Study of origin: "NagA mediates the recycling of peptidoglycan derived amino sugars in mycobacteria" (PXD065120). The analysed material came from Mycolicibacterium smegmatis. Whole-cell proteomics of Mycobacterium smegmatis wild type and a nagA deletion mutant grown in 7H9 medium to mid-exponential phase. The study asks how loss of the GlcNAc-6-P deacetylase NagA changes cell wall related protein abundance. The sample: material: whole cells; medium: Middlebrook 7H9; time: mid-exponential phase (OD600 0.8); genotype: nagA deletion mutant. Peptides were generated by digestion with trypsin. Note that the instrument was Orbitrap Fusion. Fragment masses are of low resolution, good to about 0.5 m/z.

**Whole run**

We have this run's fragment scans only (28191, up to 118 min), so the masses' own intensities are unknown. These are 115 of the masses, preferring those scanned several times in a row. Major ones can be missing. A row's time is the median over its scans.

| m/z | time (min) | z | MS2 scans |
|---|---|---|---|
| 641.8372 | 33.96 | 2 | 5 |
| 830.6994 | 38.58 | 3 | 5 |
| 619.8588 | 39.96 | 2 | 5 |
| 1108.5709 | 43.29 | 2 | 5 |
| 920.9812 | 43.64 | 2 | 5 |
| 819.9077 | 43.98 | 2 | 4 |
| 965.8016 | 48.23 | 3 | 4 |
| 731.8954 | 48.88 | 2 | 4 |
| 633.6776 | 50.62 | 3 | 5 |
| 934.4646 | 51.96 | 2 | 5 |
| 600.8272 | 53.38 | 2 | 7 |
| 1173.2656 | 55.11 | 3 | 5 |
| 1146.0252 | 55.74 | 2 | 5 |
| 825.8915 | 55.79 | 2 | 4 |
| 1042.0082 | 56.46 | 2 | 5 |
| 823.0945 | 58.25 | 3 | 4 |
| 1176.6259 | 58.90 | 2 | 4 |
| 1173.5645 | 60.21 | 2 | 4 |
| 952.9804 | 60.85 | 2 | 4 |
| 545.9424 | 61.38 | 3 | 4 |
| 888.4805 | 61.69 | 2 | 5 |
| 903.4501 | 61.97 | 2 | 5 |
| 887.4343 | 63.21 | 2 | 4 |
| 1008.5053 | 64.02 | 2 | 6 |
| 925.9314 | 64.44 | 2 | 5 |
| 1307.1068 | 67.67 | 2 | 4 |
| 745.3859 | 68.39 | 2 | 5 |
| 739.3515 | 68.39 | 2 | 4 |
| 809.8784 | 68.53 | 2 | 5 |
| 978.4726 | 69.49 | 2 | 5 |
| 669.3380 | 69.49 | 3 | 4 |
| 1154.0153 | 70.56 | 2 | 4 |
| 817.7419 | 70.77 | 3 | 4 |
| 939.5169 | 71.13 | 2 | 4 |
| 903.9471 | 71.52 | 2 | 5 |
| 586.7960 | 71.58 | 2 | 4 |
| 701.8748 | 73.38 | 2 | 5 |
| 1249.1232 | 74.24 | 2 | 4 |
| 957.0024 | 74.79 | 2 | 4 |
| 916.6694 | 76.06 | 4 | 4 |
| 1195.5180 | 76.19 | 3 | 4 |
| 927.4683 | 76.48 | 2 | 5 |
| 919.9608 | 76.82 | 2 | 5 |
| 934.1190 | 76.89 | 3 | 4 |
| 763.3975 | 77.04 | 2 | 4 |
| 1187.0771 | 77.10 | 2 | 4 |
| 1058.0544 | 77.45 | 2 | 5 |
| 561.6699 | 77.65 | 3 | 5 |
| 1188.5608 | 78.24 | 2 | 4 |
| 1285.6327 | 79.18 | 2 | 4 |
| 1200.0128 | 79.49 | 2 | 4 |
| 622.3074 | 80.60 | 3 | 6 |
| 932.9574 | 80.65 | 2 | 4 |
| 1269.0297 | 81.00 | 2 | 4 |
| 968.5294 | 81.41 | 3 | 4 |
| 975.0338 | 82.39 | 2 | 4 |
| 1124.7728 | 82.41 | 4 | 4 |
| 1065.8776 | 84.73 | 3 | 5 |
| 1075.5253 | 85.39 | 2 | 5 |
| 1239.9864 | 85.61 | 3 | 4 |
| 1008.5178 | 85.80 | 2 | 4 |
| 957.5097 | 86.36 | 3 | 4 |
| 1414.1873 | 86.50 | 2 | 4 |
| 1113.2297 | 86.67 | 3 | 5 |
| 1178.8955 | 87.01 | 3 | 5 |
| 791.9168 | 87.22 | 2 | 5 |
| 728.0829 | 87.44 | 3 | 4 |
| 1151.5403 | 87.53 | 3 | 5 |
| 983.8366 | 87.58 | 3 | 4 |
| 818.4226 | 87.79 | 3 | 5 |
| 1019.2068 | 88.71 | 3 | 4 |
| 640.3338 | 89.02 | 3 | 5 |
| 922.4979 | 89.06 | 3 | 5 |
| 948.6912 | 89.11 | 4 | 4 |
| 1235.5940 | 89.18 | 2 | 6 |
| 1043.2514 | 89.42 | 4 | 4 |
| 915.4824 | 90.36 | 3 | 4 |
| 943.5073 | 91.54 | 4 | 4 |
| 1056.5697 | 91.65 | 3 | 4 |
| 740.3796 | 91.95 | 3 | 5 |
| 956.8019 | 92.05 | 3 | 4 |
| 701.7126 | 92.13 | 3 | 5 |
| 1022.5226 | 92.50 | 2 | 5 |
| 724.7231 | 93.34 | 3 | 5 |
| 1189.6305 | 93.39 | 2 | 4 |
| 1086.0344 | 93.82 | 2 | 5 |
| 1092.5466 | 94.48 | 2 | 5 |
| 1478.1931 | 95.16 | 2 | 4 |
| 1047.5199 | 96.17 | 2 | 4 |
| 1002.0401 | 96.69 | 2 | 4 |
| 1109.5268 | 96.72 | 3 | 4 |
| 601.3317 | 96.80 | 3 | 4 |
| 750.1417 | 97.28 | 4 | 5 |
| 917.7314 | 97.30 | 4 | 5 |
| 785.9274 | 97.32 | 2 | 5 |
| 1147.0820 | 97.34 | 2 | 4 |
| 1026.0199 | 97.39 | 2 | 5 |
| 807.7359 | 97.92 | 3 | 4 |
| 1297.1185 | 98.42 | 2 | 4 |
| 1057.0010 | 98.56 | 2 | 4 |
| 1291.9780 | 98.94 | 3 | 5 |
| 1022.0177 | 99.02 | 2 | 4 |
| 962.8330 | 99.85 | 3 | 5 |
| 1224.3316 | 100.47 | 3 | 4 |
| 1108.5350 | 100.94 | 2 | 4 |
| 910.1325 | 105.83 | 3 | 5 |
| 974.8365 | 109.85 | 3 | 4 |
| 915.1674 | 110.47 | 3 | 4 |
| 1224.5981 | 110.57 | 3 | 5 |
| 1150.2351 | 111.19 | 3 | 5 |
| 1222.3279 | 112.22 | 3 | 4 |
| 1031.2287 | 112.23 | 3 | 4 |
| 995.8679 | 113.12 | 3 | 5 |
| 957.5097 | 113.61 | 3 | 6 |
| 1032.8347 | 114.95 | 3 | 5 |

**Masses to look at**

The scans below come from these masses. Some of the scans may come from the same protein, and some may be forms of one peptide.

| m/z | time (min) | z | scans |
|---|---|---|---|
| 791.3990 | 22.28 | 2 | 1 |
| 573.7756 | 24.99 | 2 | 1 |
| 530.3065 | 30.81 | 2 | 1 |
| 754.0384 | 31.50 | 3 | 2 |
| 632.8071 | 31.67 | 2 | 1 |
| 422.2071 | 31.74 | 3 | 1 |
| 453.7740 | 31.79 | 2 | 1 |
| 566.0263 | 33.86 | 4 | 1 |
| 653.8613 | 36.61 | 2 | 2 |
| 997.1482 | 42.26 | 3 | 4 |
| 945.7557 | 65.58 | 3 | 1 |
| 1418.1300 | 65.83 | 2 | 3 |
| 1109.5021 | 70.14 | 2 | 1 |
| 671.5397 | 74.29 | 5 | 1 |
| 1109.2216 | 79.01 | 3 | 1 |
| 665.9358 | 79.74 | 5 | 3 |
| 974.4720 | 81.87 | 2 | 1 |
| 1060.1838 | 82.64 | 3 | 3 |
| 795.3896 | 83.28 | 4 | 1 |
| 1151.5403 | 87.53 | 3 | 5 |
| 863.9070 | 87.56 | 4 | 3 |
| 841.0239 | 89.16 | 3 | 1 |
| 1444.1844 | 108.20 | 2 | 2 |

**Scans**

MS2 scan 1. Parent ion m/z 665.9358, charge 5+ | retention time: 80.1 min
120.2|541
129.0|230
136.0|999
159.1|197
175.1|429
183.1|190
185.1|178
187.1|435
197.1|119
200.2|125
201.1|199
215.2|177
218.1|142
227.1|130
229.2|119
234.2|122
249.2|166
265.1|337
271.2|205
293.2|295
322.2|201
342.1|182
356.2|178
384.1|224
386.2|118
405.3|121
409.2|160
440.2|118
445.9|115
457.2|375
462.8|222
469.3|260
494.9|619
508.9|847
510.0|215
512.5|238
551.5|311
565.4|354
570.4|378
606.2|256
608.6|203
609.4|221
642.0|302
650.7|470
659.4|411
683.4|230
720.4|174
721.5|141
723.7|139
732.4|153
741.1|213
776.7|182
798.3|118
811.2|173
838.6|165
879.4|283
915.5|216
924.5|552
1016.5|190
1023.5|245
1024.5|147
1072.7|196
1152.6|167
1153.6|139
Assignment: AQRPGVGVGGHISTYASSATLYEVGFNHFFR (prob. 99%)
Identified fragments: {"175.1": "y1", "322.2": "y2", "469.3": "y3", "606.2": "y4", "720.4": "y5", "924.5": "y7", "462.8": "y7++", "1023.5": "y8", "1152.6": "y9", "200.2": "b2", "356.2": "b3", "227.1": "b4++", "609.4": "b6", "1016.5": "b11", "508.9": "b11++", "565.4": "b12++", "659.4": "b14++", "741.1": "b15++", "776.7": "b16++", "183.1": "b2-NH3", "120.2": "F immonium", "136.0": "Y immonium", "1024.5": "y8 isotope", "1153.6": "y9 isotope"}

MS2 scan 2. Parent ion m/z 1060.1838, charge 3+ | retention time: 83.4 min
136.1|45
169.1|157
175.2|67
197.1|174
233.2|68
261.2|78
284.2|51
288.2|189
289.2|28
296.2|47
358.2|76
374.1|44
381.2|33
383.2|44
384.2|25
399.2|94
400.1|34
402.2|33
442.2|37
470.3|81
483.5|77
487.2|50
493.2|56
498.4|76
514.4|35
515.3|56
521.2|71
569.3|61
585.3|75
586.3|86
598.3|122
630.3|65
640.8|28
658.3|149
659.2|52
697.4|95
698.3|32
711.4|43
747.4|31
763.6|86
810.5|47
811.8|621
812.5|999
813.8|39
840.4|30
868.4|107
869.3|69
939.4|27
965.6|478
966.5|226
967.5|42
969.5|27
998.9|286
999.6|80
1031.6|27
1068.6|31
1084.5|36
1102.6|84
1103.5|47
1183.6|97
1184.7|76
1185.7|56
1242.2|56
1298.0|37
Assignment: VPVSDAQLEEDPYLPPYYHPGPEAPEIR (prob. 99%)
Identified fragments: {"175.2": "y1", "288.2": "y2", "514.4": "y4", "585.3": "y5", "965.6": "y9", "483.5": "y9++", "1102.6": "y10", "763.6": "y13++", "811.8": "y14++", "998.9": "y17++", "197.1": "b2", "296.2": "b3", "383.2": "b4", "498.4": "b5", "569.3": "b6", "697.4": "b7", "810.5": "b8", "939.4": "b9", "1068.6": "b10", "1183.6": "b11", "399.2": "y3-H2O", "169.1": "a2", "470.3": "a5 or b9++", "868.4": "y8 or y15++", "136.1": "Y immonium", "400.1": "y3-H2O isotope", "698.3": "b7 isotope", "966.5": "y9 isotope", "1103.5": "y10 isotope"}

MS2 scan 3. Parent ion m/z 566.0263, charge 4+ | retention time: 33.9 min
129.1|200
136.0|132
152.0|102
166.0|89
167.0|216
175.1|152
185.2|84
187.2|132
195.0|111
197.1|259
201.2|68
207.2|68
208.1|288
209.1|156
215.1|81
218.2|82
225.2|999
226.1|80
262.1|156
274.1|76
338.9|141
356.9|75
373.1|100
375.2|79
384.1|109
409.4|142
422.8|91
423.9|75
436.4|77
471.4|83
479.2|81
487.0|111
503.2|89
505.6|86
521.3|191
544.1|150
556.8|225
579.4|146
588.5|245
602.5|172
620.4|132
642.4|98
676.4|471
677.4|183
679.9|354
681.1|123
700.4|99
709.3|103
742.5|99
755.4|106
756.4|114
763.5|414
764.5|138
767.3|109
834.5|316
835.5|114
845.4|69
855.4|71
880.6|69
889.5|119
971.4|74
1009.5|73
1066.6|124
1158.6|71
Assignment: SHPGGGDHVFIQ[Deamidated]GHASPGIYAR (prob. 85%)
Identified fragments: {"175.1": "y1", "409.4": "y3", "579.4": "y5", "676.4": "y6", "338.9": "y6++", "763.5": "y7", "834.5": "y8", "709.3": "y13++", "679.9": "y20+++", "225.2": "b2", "436.4": "b5", "373.1": "b8++", "422.8": "b9++", "700.4": "y13-H2O++", "207.2": "b2-H2O", "197.1": "a2", "136.0": "Y immonium", "677.4": "y6 isotope", "764.5": "y7 isotope", "835.5": "y8 isotope"}

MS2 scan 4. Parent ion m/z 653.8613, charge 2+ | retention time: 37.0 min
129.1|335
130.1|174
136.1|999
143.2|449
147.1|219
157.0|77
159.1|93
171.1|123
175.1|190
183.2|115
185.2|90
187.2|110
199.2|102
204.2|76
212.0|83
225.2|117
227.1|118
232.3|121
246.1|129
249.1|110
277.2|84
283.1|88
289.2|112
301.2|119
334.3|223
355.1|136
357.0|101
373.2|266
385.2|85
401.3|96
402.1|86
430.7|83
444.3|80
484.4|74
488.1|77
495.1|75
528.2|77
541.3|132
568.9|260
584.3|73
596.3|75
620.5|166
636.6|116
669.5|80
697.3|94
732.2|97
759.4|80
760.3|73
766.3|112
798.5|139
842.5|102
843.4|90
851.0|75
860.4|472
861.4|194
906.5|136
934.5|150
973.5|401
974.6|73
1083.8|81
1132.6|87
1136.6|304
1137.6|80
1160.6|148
Assignment: GLYLYRPAPEK (prob. 99%)
Identified fragments: {"147.1": "y1", "373.2": "y3", "444.3": "y4", "541.3": "y5", "697.3": "y6", "860.4": "y7", "430.7": "y7++", "973.5": "y8", "1136.6": "y9", "568.9": "y9++", "171.1": "b2", "334.3": "b3", "766.3": "b6", "934.5": "b8", "1160.6": "b10", "129.1": "y1-H2O", "143.2": "a2", "906.5": "a8", "1132.6": "a10", "136.1": "Y immonium", "861.4": "y7 isotope", "974.6": "y8 isotope", "1137.6": "y9 isotope"}

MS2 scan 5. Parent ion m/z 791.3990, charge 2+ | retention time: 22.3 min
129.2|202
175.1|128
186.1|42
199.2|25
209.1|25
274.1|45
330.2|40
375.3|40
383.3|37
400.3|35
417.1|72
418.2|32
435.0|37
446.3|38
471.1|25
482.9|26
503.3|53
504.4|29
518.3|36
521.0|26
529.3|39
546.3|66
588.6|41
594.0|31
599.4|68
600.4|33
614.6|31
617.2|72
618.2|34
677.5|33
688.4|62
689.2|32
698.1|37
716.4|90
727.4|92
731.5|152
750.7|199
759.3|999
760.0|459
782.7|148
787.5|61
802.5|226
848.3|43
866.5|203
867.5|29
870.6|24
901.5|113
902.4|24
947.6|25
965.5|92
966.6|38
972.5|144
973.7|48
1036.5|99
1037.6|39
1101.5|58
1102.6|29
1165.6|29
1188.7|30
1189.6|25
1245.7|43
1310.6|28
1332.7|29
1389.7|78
Assignment: KGSGSQ[Deamidated]AVATTM[Oxidation]ATVR (prob. 98%)
Identified fragments: {"175.1": "y1", "274.1": "y2", "375.3": "y3", "446.3": "y4", "866.5": "y8", "965.5": "y9", "1036.5": "y10", "1165.6": "y11", "727.4": "y15++", "186.1": "b2", "330.2": "b4", "417.1": "b5", "546.3": "b6", "617.2": "b7", "716.4": "b8", "787.5": "b9", "947.6": "y9-H2O", "400.3": "b5-NH3", "529.3": "b6-NH3", "599.4": "b7-H2O", "870.6": "b10-H2O", "972.5": "b11-NH3", "1389.7": "b15-H2O", "518.3": "a6", "688.4": "a8", "759.3": "a9", "782.7": "p-H2O++", "618.2": "b7 isotope", "867.5": "y8 isotope", "966.6": "y9 isotope", "973.7": "b11-NH3 isotope", "1037.6": "y10 isotope"}

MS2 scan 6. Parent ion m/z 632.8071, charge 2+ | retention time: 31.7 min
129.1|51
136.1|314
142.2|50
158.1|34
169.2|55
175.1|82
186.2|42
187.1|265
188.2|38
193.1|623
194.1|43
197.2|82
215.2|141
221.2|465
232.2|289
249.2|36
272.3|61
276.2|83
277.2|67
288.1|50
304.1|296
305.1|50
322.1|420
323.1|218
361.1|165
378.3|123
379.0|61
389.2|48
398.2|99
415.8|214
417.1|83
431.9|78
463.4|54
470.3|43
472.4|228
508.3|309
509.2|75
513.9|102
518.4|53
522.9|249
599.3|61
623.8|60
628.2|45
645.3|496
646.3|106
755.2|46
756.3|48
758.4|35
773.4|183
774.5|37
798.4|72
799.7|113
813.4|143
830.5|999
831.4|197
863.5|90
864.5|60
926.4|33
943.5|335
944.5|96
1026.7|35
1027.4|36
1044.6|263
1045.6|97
Assignment: GYTLGQHFEGR (prob. 99%)
Identified fragments: {"175.1": "y1", "232.2": "y2", "361.1": "y3", "508.3": "y4", "645.3": "y5", "773.4": "y6", "830.5": "y7", "415.8": "y7++", "943.5": "y8", "472.4": "y8++", "1044.6": "y9", "522.9": "y9++", "221.2": "b2", "322.1": "b3", "158.1": "y1-NH3", "215.2": "y2-NH3", "756.3": "y6-NH3", "378.3": "y6-H2O++", "813.4": "y7-NH3", "1026.7": "y9-H2O", "513.9": "y9-H2O++", "304.1": "b3-H2O", "417.1": "b4-H2O", "193.1": "a2", "623.8": "p-H2O++", "136.1": "Y immonium", "509.2": "y4 isotope", "646.3": "y5 isotope", "774.5": "y6 isotope", "831.4": "y7 isotope", "944.5": "y8 isotope", "1045.6": "y9 isotope"}

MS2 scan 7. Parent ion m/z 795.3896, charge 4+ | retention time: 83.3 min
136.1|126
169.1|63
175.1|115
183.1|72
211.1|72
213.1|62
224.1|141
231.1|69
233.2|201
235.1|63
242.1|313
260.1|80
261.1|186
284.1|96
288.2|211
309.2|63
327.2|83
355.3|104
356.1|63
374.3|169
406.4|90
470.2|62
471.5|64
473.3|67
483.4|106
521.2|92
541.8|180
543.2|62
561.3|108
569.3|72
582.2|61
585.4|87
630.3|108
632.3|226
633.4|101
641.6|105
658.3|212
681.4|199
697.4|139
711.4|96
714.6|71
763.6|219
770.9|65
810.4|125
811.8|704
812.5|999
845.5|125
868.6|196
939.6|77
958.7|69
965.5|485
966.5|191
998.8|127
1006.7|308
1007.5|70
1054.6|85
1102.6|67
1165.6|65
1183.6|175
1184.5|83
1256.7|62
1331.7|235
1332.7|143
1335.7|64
Same neutral mass as scan 2, at another charge and at about the same time. Shared peaks include that scan's y2, y5, y9, y9++, y10, y13++, y14++ and y17++.
Assignment: VPVSDAQLEEDPYLPPYYHPGPEAPEIR (prob. 99%)
Identified fragments: {"175.1": "y1", "288.2": "y2", "585.4": "y5", "406.4": "y7++", "965.5": "y9", "483.4": "y9++", "1102.6": "y10", "763.6": "y13++", "811.8": "y14++", "541.8": "y14+++", "998.8": "y17++", "569.3": "b6", "697.4": "b7", "810.4": "b8", "939.6": "b9", "1183.6": "b11", "1165.6": "b11-H2O", "355.3": "a4", "868.6": "y8 or y15++", "136.1": "Y immonium", "966.5": "y9 isotope"}

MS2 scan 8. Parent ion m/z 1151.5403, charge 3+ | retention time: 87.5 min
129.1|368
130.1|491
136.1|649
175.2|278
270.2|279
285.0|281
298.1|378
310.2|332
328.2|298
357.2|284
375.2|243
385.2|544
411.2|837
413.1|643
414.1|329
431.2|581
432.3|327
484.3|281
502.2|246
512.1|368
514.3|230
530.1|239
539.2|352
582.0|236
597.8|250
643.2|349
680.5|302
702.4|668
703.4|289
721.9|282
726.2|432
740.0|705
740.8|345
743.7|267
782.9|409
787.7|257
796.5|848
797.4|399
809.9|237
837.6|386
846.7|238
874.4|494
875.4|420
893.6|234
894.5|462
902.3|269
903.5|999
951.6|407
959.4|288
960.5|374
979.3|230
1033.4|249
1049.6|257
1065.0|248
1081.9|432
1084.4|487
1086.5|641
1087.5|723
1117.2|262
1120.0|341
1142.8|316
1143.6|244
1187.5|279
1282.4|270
Assignment: EWDVLLHADRDGALVNLM[Oxidation]NSTPDGDYQTYK (prob. 99%)
Identified fragments: {"310.2": "y2", "411.2": "y3", "539.2": "y4", "270.2": "y4++", "702.4": "y5", "874.4": "y7", "1086.5": "y9", "1187.5": "y10", "431.2": "b3", "530.1": "b4", "643.2": "b5", "893.6": "b7", "740.0": "b13++", "796.5": "b14++", "959.4": "b17++", "1033.4": "b18++", "129.1": "y1-H2O", "298.1": "b2-H2O", "413.1": "b3-H2O", "136.1": "Y immonium", "703.4": "y5 isotope"}

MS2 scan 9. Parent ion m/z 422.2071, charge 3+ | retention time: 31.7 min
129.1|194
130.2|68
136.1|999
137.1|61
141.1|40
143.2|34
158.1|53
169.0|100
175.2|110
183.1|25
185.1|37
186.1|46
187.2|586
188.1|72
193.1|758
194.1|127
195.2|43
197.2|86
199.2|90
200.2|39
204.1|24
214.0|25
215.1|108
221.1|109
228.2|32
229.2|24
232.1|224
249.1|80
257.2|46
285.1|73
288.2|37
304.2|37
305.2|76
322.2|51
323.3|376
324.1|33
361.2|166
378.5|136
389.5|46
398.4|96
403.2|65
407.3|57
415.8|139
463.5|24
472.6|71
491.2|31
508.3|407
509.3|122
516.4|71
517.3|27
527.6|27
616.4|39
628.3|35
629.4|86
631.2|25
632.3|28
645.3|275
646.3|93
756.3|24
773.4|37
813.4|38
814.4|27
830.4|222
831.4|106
Same neutral mass as scan 6, at another charge and at about the same time. The peaks in common include that scan's y1, y2, y3, y4, y5, y6, y7 and y7++.
Assignment: GYTLGQHFEGR (prob. 99%)
Identified fragments: {"175.2": "y1", "232.1": "y2", "361.2": "y3", "508.3": "y4", "645.3": "y5", "323.3": "y5++", "773.4": "y6", "830.4": "y7", "415.8": "y7++", "221.1": "b2", "322.2": "b3", "158.1": "y1-NH3", "215.1": "y2-NH3", "628.3": "y5-NH3", "304.2": "b3-H2O", "193.1": "a2", "136.1": "Y immonium", "509.3": "y4 isotope", "646.3": "y5 isotope", "831.4": "y7 isotope"}

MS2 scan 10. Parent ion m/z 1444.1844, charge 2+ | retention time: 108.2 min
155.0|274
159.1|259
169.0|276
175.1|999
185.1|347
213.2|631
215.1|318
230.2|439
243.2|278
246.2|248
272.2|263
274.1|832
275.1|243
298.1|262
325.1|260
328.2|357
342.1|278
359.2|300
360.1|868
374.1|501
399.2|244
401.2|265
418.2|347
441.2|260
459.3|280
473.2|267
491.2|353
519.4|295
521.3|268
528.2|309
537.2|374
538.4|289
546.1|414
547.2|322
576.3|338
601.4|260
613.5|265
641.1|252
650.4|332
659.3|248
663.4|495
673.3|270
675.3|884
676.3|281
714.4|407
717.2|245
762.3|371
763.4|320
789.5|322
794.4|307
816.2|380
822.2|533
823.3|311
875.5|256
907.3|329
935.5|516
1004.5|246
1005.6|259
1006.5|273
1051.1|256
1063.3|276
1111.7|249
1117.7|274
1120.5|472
Assignment: LM[Oxidation]PDFWEFPTVSMGLGPMNAIYQAR (prob. 85%)
Identified fragments: {"175.1": "y1", "246.2": "y2", "374.1": "y3", "537.2": "y4", "650.4": "y5", "1063.3": "y9", "1120.5": "y10", "473.2": "b4", "935.5": "b7", "519.4": "y4-H2O", "243.2": "b2-H2O", "159.1": "W immonium"}

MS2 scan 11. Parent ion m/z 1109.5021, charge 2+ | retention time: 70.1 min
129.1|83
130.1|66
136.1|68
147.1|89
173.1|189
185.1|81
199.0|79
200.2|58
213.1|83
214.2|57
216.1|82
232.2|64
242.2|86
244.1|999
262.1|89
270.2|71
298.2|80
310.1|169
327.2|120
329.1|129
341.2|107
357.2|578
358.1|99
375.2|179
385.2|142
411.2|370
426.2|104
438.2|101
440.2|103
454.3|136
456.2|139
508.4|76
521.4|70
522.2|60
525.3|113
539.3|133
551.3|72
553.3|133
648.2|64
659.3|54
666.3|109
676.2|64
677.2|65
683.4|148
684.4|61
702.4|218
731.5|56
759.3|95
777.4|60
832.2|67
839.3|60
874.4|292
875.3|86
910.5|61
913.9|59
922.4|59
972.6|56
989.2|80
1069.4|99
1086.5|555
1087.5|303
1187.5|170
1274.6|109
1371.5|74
Relative to scan 8, this peptide measures about 1234.61 Da lighter. Recurring here: that scan's y2, y3, y4, y5, y7, y9 and y10.
Assignment: DGALVNLM[Oxidation]NSTPDGDYQTYK (prob. 99%)
Identified fragments: {"147.1": "y1", "310.1": "y2", "411.2": "y3", "539.3": "y4", "702.4": "y5", "874.4": "y7", "1086.5": "y9", "1187.5": "y10", "1274.6": "y11", "173.1": "b2", "244.1": "b3", "357.2": "b4", "456.2": "b5", "683.4": "b7", "129.1": "y1-H2O", "521.4": "y4-H2O", "1069.4": "y9-NH3", "1371.5": "y12-NH3", "759.3": "y13-H2O++", "438.2": "b5-H2O", "553.3": "b6-NH3", "666.3": "b7-NH3", "216.1": "a3", "329.1": "a4", "136.1": "Y immonium", "358.1": "b4 isotope", "875.3": "y7 isotope", "1087.5": "y9 isotope"}

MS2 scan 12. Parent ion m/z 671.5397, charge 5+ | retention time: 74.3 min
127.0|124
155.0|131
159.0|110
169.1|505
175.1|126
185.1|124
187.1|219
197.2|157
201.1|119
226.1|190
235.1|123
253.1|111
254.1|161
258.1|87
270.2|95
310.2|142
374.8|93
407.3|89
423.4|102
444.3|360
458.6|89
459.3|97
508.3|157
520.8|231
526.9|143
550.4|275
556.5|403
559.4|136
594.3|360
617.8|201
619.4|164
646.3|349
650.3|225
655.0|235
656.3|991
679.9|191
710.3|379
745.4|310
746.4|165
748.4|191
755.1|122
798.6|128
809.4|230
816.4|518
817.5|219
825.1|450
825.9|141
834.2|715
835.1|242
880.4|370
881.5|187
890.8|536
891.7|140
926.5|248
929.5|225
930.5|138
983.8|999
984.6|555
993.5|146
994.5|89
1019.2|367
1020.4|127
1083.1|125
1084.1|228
Assignment: LRHPDEPAGTPHVTSALADAAGPVIAVSDWM[Oxidation]R (prob. 99%)
Identified fragments: {"175.1": "y1", "508.3": "y3", "710.3": "y5", "809.4": "y6", "880.4": "y7", "993.5": "y8", "270.2": "b2", "407.3": "b3", "619.4": "b5", "310.2": "b5++", "748.4": "b6", "374.8": "b6++", "423.4": "b7++", "655.0": "b12++", "798.6": "b15++", "834.2": "b16++", "556.5": "b16+++", "890.8": "b17++", "594.3": "b17+++", "617.8": "b18+++", "983.8": "b19++", "656.3": "b19+++", "1019.2": "b20++", "679.9": "b20+++", "825.1": "b16-H2O++", "253.1": "b2-NH3 or b4++", "1083.1": "b22++ or y21-H2O++", "159.0": "W immonium", "881.5": "y7 isotope", "994.5": "y8 isotope"}

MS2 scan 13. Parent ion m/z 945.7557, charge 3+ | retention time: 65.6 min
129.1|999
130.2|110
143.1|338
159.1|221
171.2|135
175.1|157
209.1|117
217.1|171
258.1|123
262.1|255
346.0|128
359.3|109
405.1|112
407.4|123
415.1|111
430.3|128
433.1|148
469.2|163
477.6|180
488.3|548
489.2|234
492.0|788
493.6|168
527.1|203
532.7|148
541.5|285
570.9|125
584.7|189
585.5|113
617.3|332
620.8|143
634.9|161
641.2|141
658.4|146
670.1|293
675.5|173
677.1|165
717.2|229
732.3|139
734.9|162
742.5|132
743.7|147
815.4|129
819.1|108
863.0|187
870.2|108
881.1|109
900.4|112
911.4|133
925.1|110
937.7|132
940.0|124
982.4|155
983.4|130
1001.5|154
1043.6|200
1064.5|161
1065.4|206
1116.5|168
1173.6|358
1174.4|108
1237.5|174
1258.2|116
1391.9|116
Assignment: GIKDTSDQHVWAFLGDGEM[Oxidation]DEPESR (prob. 99%)
Identified fragments: {"175.1": "y1", "262.1": "y2", "488.3": "y4", "617.3": "y5", "732.3": "y6", "1065.4": "y9", "1237.5": "y11", "171.2": "b2", "258.1": "b5++", "717.2": "b7", "359.3": "b7++", "982.4": "b9", "492.0": "b9++", "541.5": "b10++", "670.1": "b12++", "743.7": "b13++", "1043.6": "b19-H2O++", "143.1": "a2", "940.0": "p-H2O+++", "159.1": "W immonium", "489.2": "y4 isotope"}

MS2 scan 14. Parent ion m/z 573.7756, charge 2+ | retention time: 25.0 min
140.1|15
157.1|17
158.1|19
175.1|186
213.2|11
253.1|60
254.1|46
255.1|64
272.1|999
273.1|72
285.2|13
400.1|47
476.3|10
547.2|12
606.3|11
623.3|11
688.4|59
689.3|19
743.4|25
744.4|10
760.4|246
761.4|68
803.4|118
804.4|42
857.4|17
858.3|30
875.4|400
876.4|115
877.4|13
Assignment: DHFFGRDPR (prob. 99%)
Identified fragments: {"175.1": "y1", "272.1": "y2", "253.1": "b2", "400.1": "b3", "547.2": "b4", "760.4": "b6", "875.4": "b7", "255.1": "y2-NH3", "743.4": "b6-NH3", "857.4": "b7-H2O", "858.3": "b7-NH3", "744.4": "b6-NH3 isotope", "761.4": "b6 isotope", "876.4": "b7 isotope"}

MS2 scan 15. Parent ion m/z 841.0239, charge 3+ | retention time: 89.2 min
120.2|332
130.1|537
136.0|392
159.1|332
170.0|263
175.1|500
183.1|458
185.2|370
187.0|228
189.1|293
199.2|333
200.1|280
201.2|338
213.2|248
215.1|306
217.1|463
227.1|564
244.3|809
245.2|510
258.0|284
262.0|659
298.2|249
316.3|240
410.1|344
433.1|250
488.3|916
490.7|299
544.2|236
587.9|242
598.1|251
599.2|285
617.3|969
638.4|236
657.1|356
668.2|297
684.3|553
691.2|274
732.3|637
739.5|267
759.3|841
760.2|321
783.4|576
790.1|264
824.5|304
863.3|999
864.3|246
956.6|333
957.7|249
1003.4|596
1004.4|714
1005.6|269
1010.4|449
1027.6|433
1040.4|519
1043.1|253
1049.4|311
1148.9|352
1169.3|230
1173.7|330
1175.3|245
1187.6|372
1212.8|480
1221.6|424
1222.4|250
Compared with scan 13, this peptide measures about 314.20 Da lighter. Shared peaks include scan 13's y1, y2, y4, y5 and y6.
Assignment: DTSDQHVWAFLGDGEMDEPESR (prob. 99%)
Identified fragments: {"175.1": "y1", "262.0": "y2", "488.3": "y4", "617.3": "y5", "732.3": "y6", "863.3": "y7", "1049.4": "y9", "1221.6": "y11", "668.2": "y12++", "217.1": "b2", "684.3": "b6", "783.4": "b7", "1040.4": "b9", "1187.6": "b10", "599.2": "y5-H2O", "1043.1": "y18-H2O++", "189.1": "a2", "120.2": "F immonium", "159.1": "W immonium", "864.3": "y7 isotope", "1222.4": "y11 isotope"}

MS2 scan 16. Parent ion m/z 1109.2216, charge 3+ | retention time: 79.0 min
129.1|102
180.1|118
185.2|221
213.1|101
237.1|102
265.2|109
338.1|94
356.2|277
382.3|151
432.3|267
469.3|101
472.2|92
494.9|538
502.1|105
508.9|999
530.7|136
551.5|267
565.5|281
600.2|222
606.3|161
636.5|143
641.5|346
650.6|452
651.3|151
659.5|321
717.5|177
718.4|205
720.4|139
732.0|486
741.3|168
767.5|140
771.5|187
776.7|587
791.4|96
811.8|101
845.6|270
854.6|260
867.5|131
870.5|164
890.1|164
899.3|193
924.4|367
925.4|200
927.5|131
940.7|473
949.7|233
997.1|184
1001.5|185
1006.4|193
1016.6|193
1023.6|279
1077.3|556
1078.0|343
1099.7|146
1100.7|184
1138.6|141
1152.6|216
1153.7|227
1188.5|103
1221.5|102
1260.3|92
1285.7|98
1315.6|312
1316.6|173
The same neutral mass as scan 1, at another charge. Shared peaks include that scan's b14++, b16++, y3, y4, y5, y7, y8 and y9.
Assignment: AQRPGVGVGGHISTYASSATLYEVGFNHFFR (prob. 99%)
Identified fragments: {"469.3": "y3", "606.3": "y4", "720.4": "y5", "867.5": "y6", "924.4": "y7", "1023.6": "y8", "1152.6": "y9", "1315.6": "y10", "356.2": "b3", "1016.6": "b11", "508.9": "b11++", "565.5": "b12++", "659.5": "b14++", "776.7": "b16++", "949.7": "b20++", "338.1": "b3-H2O", "732.0": "b15-H2O++", "767.5": "b16-H2O++", "890.1": "b19-H2O++", "940.7": "b20-H2O++", "997.1": "b21-H2O++", "854.6": "b18-H2O++ or y23+++", "1006.4": "b21++ or y8-NH3", "925.4": "y7 isotope", "1316.6": "y10 isotope"}

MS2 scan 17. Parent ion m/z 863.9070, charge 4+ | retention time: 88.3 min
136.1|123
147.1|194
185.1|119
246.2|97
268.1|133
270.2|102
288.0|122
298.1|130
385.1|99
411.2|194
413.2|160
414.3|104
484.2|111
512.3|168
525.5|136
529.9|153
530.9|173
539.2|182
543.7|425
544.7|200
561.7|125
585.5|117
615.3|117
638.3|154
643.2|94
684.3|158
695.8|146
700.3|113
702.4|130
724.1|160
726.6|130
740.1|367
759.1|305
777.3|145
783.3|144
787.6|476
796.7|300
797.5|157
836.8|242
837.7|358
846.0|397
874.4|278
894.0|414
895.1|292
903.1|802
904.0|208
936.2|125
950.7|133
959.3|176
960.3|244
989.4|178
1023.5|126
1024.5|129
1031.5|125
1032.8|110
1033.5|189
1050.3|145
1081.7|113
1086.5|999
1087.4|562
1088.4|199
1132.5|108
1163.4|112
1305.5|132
The same neutral mass as scan 8, at another charge. Recurring here: scan 8's b13++, b14++, y3, y4, y4++, y5, y7 and y9.
Assignment: EWDVLLHADRDGALVNLM[Oxidation]NSTPDGDYQTYK (prob. 99%)
Identified fragments: {"147.1": "y1", "411.2": "y3", "539.2": "y4", "270.2": "y4++", "702.4": "y5", "874.4": "y7", "989.4": "y8", "1086.5": "y9", "543.7": "y9++", "1023.5": "y18++", "643.2": "b5", "740.1": "b13++", "796.7": "b14++", "846.0": "b15++", "903.1": "b16++", "684.3": "y5-H2O", "298.1": "b2-H2O", "413.2": "b3-H2O", "512.3": "b4-H2O", "950.7": "b17-H2O++", "615.3": "a5", "894.0": "b16-H2O++ or y24-H2O+++", "136.1": "Y immonium", "1087.4": "y9 isotope"}

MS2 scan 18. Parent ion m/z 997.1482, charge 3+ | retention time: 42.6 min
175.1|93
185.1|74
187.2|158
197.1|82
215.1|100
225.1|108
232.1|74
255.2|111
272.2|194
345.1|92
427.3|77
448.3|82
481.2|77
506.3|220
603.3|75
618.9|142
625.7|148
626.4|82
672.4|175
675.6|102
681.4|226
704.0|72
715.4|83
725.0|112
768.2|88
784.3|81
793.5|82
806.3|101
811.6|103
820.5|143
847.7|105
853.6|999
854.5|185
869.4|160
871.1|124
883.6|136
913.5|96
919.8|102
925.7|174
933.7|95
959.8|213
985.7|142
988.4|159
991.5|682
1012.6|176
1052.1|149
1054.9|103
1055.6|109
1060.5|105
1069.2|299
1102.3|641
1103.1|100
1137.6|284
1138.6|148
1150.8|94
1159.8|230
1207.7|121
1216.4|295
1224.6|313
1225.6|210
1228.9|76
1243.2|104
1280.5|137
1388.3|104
Assignment: LTTDQLDGFRQEHSHSGGGLPSYPHPR (prob. 99%)
Identified fragments: {"175.1": "y1", "272.2": "y2", "506.3": "y4", "853.6": "y7", "427.3": "y7++", "1137.6": "y11", "1224.6": "y12", "681.4": "y13++", "725.0": "y14++", "793.5": "y15++", "1102.3": "y20++", "1159.8": "y21++", "1216.4": "y22++", "1280.5": "y23++", "1388.3": "y25++", "959.8": "y26+++", "215.1": "b2", "672.4": "b6", "883.6": "b15++", "1012.6": "b19++", "675.6": "b19+++", "1069.2": "b20++", "255.2": "y2-NH3", "197.1": "b2-H2O", "187.2": "a2", "854.5": "y7 isotope", "1138.6": "y11 isotope", "1225.6": "y12 isotope"}

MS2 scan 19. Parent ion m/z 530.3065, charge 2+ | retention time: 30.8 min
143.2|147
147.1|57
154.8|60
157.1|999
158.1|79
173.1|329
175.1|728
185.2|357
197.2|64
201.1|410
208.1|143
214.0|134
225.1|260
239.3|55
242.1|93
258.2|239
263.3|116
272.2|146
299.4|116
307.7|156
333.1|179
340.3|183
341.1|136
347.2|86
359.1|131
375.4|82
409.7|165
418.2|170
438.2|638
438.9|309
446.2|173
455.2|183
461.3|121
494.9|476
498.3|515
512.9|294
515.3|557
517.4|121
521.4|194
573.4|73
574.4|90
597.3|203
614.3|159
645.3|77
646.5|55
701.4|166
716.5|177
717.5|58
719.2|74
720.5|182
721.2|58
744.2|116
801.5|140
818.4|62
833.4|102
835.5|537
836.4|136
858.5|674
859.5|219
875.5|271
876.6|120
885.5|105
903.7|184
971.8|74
Assignment: ALGGFVPSRR (prob. 99%)
Identified fragments: {"175.1": "y1", "418.2": "y3", "515.3": "y4", "614.3": "y5", "307.7": "y5++", "818.4": "y7", "409.7": "y7++", "875.5": "y8", "438.2": "y8++", "494.9": "y9++", "185.2": "b2", "242.1": "b3", "446.2": "b5", "885.5": "b9", "597.3": "y5-NH3", "801.5": "y7-NH3", "214.0": "a3", "157.1": "a2 or y1-H2O", "521.4": "p-H2O++", "876.6": "y8 isotope"}

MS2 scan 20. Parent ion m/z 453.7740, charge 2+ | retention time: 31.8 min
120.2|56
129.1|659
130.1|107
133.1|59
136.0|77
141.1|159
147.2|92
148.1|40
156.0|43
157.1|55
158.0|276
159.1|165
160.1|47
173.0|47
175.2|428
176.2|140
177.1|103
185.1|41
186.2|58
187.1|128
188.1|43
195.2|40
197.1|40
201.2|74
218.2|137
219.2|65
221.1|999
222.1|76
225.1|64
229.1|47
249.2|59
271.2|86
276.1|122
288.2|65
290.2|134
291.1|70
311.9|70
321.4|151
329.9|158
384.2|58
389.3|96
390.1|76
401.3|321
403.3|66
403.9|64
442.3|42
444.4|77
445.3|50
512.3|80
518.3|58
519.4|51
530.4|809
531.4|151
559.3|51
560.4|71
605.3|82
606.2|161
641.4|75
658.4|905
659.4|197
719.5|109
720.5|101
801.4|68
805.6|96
Assignment: TFKELLR (prob. 99%)
Identified fragments: {"175.2": "y1", "288.2": "y2", "401.3": "y3", "530.4": "y4", "658.4": "y5", "329.9": "y5++", "805.6": "y6", "403.3": "y6++", "249.2": "b2", "157.1": "y1-H2O", "158.0": "y1-NH3", "271.2": "y2-NH3", "512.3": "y4-H2O", "641.4": "y5-NH3", "221.1": "a2", "120.2": "F immonium", "531.4": "y4 isotope", "659.4": "y5 isotope"}

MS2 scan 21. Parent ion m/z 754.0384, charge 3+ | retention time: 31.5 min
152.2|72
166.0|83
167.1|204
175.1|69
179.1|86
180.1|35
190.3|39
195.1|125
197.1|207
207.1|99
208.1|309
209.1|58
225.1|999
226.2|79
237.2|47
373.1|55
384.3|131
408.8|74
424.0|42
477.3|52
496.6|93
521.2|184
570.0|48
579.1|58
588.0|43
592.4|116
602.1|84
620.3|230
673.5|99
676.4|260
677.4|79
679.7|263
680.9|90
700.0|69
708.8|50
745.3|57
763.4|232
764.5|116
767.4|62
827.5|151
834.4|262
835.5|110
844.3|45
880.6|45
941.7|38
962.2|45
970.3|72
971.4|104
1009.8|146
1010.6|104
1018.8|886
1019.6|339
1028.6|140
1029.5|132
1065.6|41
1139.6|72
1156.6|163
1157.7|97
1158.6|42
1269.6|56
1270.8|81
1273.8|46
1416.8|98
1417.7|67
Against scan 3, this peptide measures about 0.98 Da lighter. Recurring here: scan 3's b2, y1, y6, y7, y8, y13++ and y20+++.
Assignment: SHPGGGDHVFIQGHASPGIYAR (prob. 99%)
Identified fragments: {"175.1": "y1", "676.4": "y6", "763.4": "y7", "834.4": "y8", "971.4": "y9", "1028.6": "y10", "1156.6": "y11", "1269.6": "y12", "1416.8": "y13", "708.8": "y13++", "941.7": "y18++", "970.3": "y19++", "1018.8": "y20++", "679.7": "y20+++", "225.1": "b2", "190.3": "b4++", "745.3": "b8", "844.3": "b9", "496.6": "b10++", "1139.6": "y11-NH3", "570.0": "y11-H2O++", "700.0": "y13-H2O++", "207.1": "b2-H2O", "208.1": "b2-NH3", "197.1": "a2", "677.4": "y6 isotope", "764.5": "y7 isotope", "835.5": "y8 isotope", "1157.7": "y11 isotope", "1417.7": "y13 isotope"}

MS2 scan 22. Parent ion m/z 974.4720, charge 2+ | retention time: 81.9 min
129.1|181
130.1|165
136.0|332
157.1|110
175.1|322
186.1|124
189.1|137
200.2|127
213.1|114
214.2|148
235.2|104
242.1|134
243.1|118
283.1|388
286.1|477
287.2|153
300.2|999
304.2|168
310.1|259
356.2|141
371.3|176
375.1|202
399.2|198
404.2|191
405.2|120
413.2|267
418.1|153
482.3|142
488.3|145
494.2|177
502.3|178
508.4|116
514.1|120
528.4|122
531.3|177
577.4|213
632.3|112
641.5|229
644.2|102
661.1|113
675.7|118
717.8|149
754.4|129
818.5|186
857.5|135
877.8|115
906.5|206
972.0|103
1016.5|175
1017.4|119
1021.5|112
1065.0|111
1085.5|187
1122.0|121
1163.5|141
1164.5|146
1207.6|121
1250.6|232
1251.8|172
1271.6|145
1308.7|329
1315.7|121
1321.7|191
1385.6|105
Assignment: NGQLYTSVDSELM[Oxidation]LAYK (prob. 99%)
Identified fragments: {"310.1": "y2", "494.2": "y4", "641.5": "y5", "754.4": "y6", "1085.5": "y9", "1271.6": "y11", "300.2": "b3", "413.2": "b4", "129.1": "y1-H2O", "283.1": "b3-NH3", "136.0": "Y immonium"}

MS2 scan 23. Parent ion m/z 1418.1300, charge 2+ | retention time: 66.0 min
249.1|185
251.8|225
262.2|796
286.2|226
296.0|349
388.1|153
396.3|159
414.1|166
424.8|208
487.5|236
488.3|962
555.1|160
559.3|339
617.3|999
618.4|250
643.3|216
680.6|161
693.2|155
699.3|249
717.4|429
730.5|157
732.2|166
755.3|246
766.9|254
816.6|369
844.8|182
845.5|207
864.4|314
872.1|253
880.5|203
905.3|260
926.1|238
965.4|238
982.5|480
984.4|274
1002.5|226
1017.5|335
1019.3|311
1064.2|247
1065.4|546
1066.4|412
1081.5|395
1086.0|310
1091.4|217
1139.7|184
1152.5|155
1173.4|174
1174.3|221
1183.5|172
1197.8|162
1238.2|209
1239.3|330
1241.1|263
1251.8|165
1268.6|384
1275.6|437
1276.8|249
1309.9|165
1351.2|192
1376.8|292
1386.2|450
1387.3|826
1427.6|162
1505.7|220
The same neutral mass as scan 13, at another charge and at about the same time. The peaks in common include that scan's b7, b9, y2, y4, y5, y6 and y9.
Assignment: GIKDTSDQHVWAFLGDGEM[Oxidation]DEPESR (prob. 90%)
Identified fragments: {"262.2": "y2", "488.3": "y4", "617.3": "y5", "732.2": "y6", "1065.4": "y9", "717.4": "b7", "845.5": "b8", "982.5": "b9", "1081.5": "b10", "396.3": "b4-H2O", "699.3": "b7-H2O", "965.4": "b9-NH3", "618.4": "y5 isotope", "1066.4": "y9 isotope"}

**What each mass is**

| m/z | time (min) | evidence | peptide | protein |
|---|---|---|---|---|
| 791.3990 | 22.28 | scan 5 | KGSGSQ[Deamidated]AVATTM[Oxidation]ATVR | aceE |
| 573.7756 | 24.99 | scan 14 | DHFFGRDPR | aceE |
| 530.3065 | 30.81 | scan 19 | ALGGFVPSRR | aceE |
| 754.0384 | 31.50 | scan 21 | SHPGGGDHVFIQGHASPGIYAR | aceE |
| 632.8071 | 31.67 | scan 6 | GYTLGQHFEGR | aceE |
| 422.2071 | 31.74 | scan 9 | GYTLGQHFEGR | aceE |
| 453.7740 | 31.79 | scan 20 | TFKELLR | aceE |
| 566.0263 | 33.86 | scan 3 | SHPGGGDHVFIQ[Deamidated]GHASPGIYAR | aceE |
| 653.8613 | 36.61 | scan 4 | GLYLYRPAPEK | aceE |
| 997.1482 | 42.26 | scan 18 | LTTDQLDGFRQEHSHSGGGLPSYPHPR | aceE |
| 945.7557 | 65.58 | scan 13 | GIKDTSDQHVWAFLGDGEM[Oxidation]DEPESR | aceE |
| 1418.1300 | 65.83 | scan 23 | GIKDTSDQHVWAFLGDGEM[Oxidation]DEPESR | aceE |
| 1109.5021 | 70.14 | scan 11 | DGALVNLM[Oxidation]NSTPDGDYQTYK | aceE |
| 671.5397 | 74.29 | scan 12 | LRHPDEPAGTPHVTSALADAAGPVIAVSDWM[Oxidation]R | aceE |
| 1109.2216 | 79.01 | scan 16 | AQRPGVGVGGHISTYASSATLYEVGFNHFFR | aceE |
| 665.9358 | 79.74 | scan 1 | AQRPGVGVGGHISTYASSATLYEVGFNHFFR | aceE |
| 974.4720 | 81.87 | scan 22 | NGQLYTSVDSELM[Oxidation]LAYK | aceE |
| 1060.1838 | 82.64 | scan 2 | VPVSDAQLEEDPYLPPYYHPGPEAPEIR | aceE |
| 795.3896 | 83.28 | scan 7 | VPVSDAQLEEDPYLPPYYHPGPEAPEIR | aceE |
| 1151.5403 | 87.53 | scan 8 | EWDVLLHADRDGALVNLM[Oxidation]NSTPDGDYQTYK | aceE |
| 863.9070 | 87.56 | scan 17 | EWDVLLHADRDGALVNLM[Oxidation]NSTPDGDYQTYK | aceE |
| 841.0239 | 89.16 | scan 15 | DTSDQHVWAFLGDGEMDEPESR | aceE |
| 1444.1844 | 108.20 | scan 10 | LM[Oxidation]PDFWEFPTVSMGLGPMNAIYQAR | aceE |

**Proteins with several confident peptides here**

- Scans 1, 2, 3, 4, 5, 6, 7, 8, 9, 10, 11, 12, 13, 14, 15, 16, 17, 18, 19, 20, 21, 22 and 23: 17 peptides of Pyruvate dehydrogenase E1 component (aceE, A0R0B0). These scans cover residues 124-154, 157-178, 185-236, 245-269, 327-356, 365-373, 423-433, 456-483, 491-500, 519-541, 575-591, 747-757 and 812-843 of its 929 residues.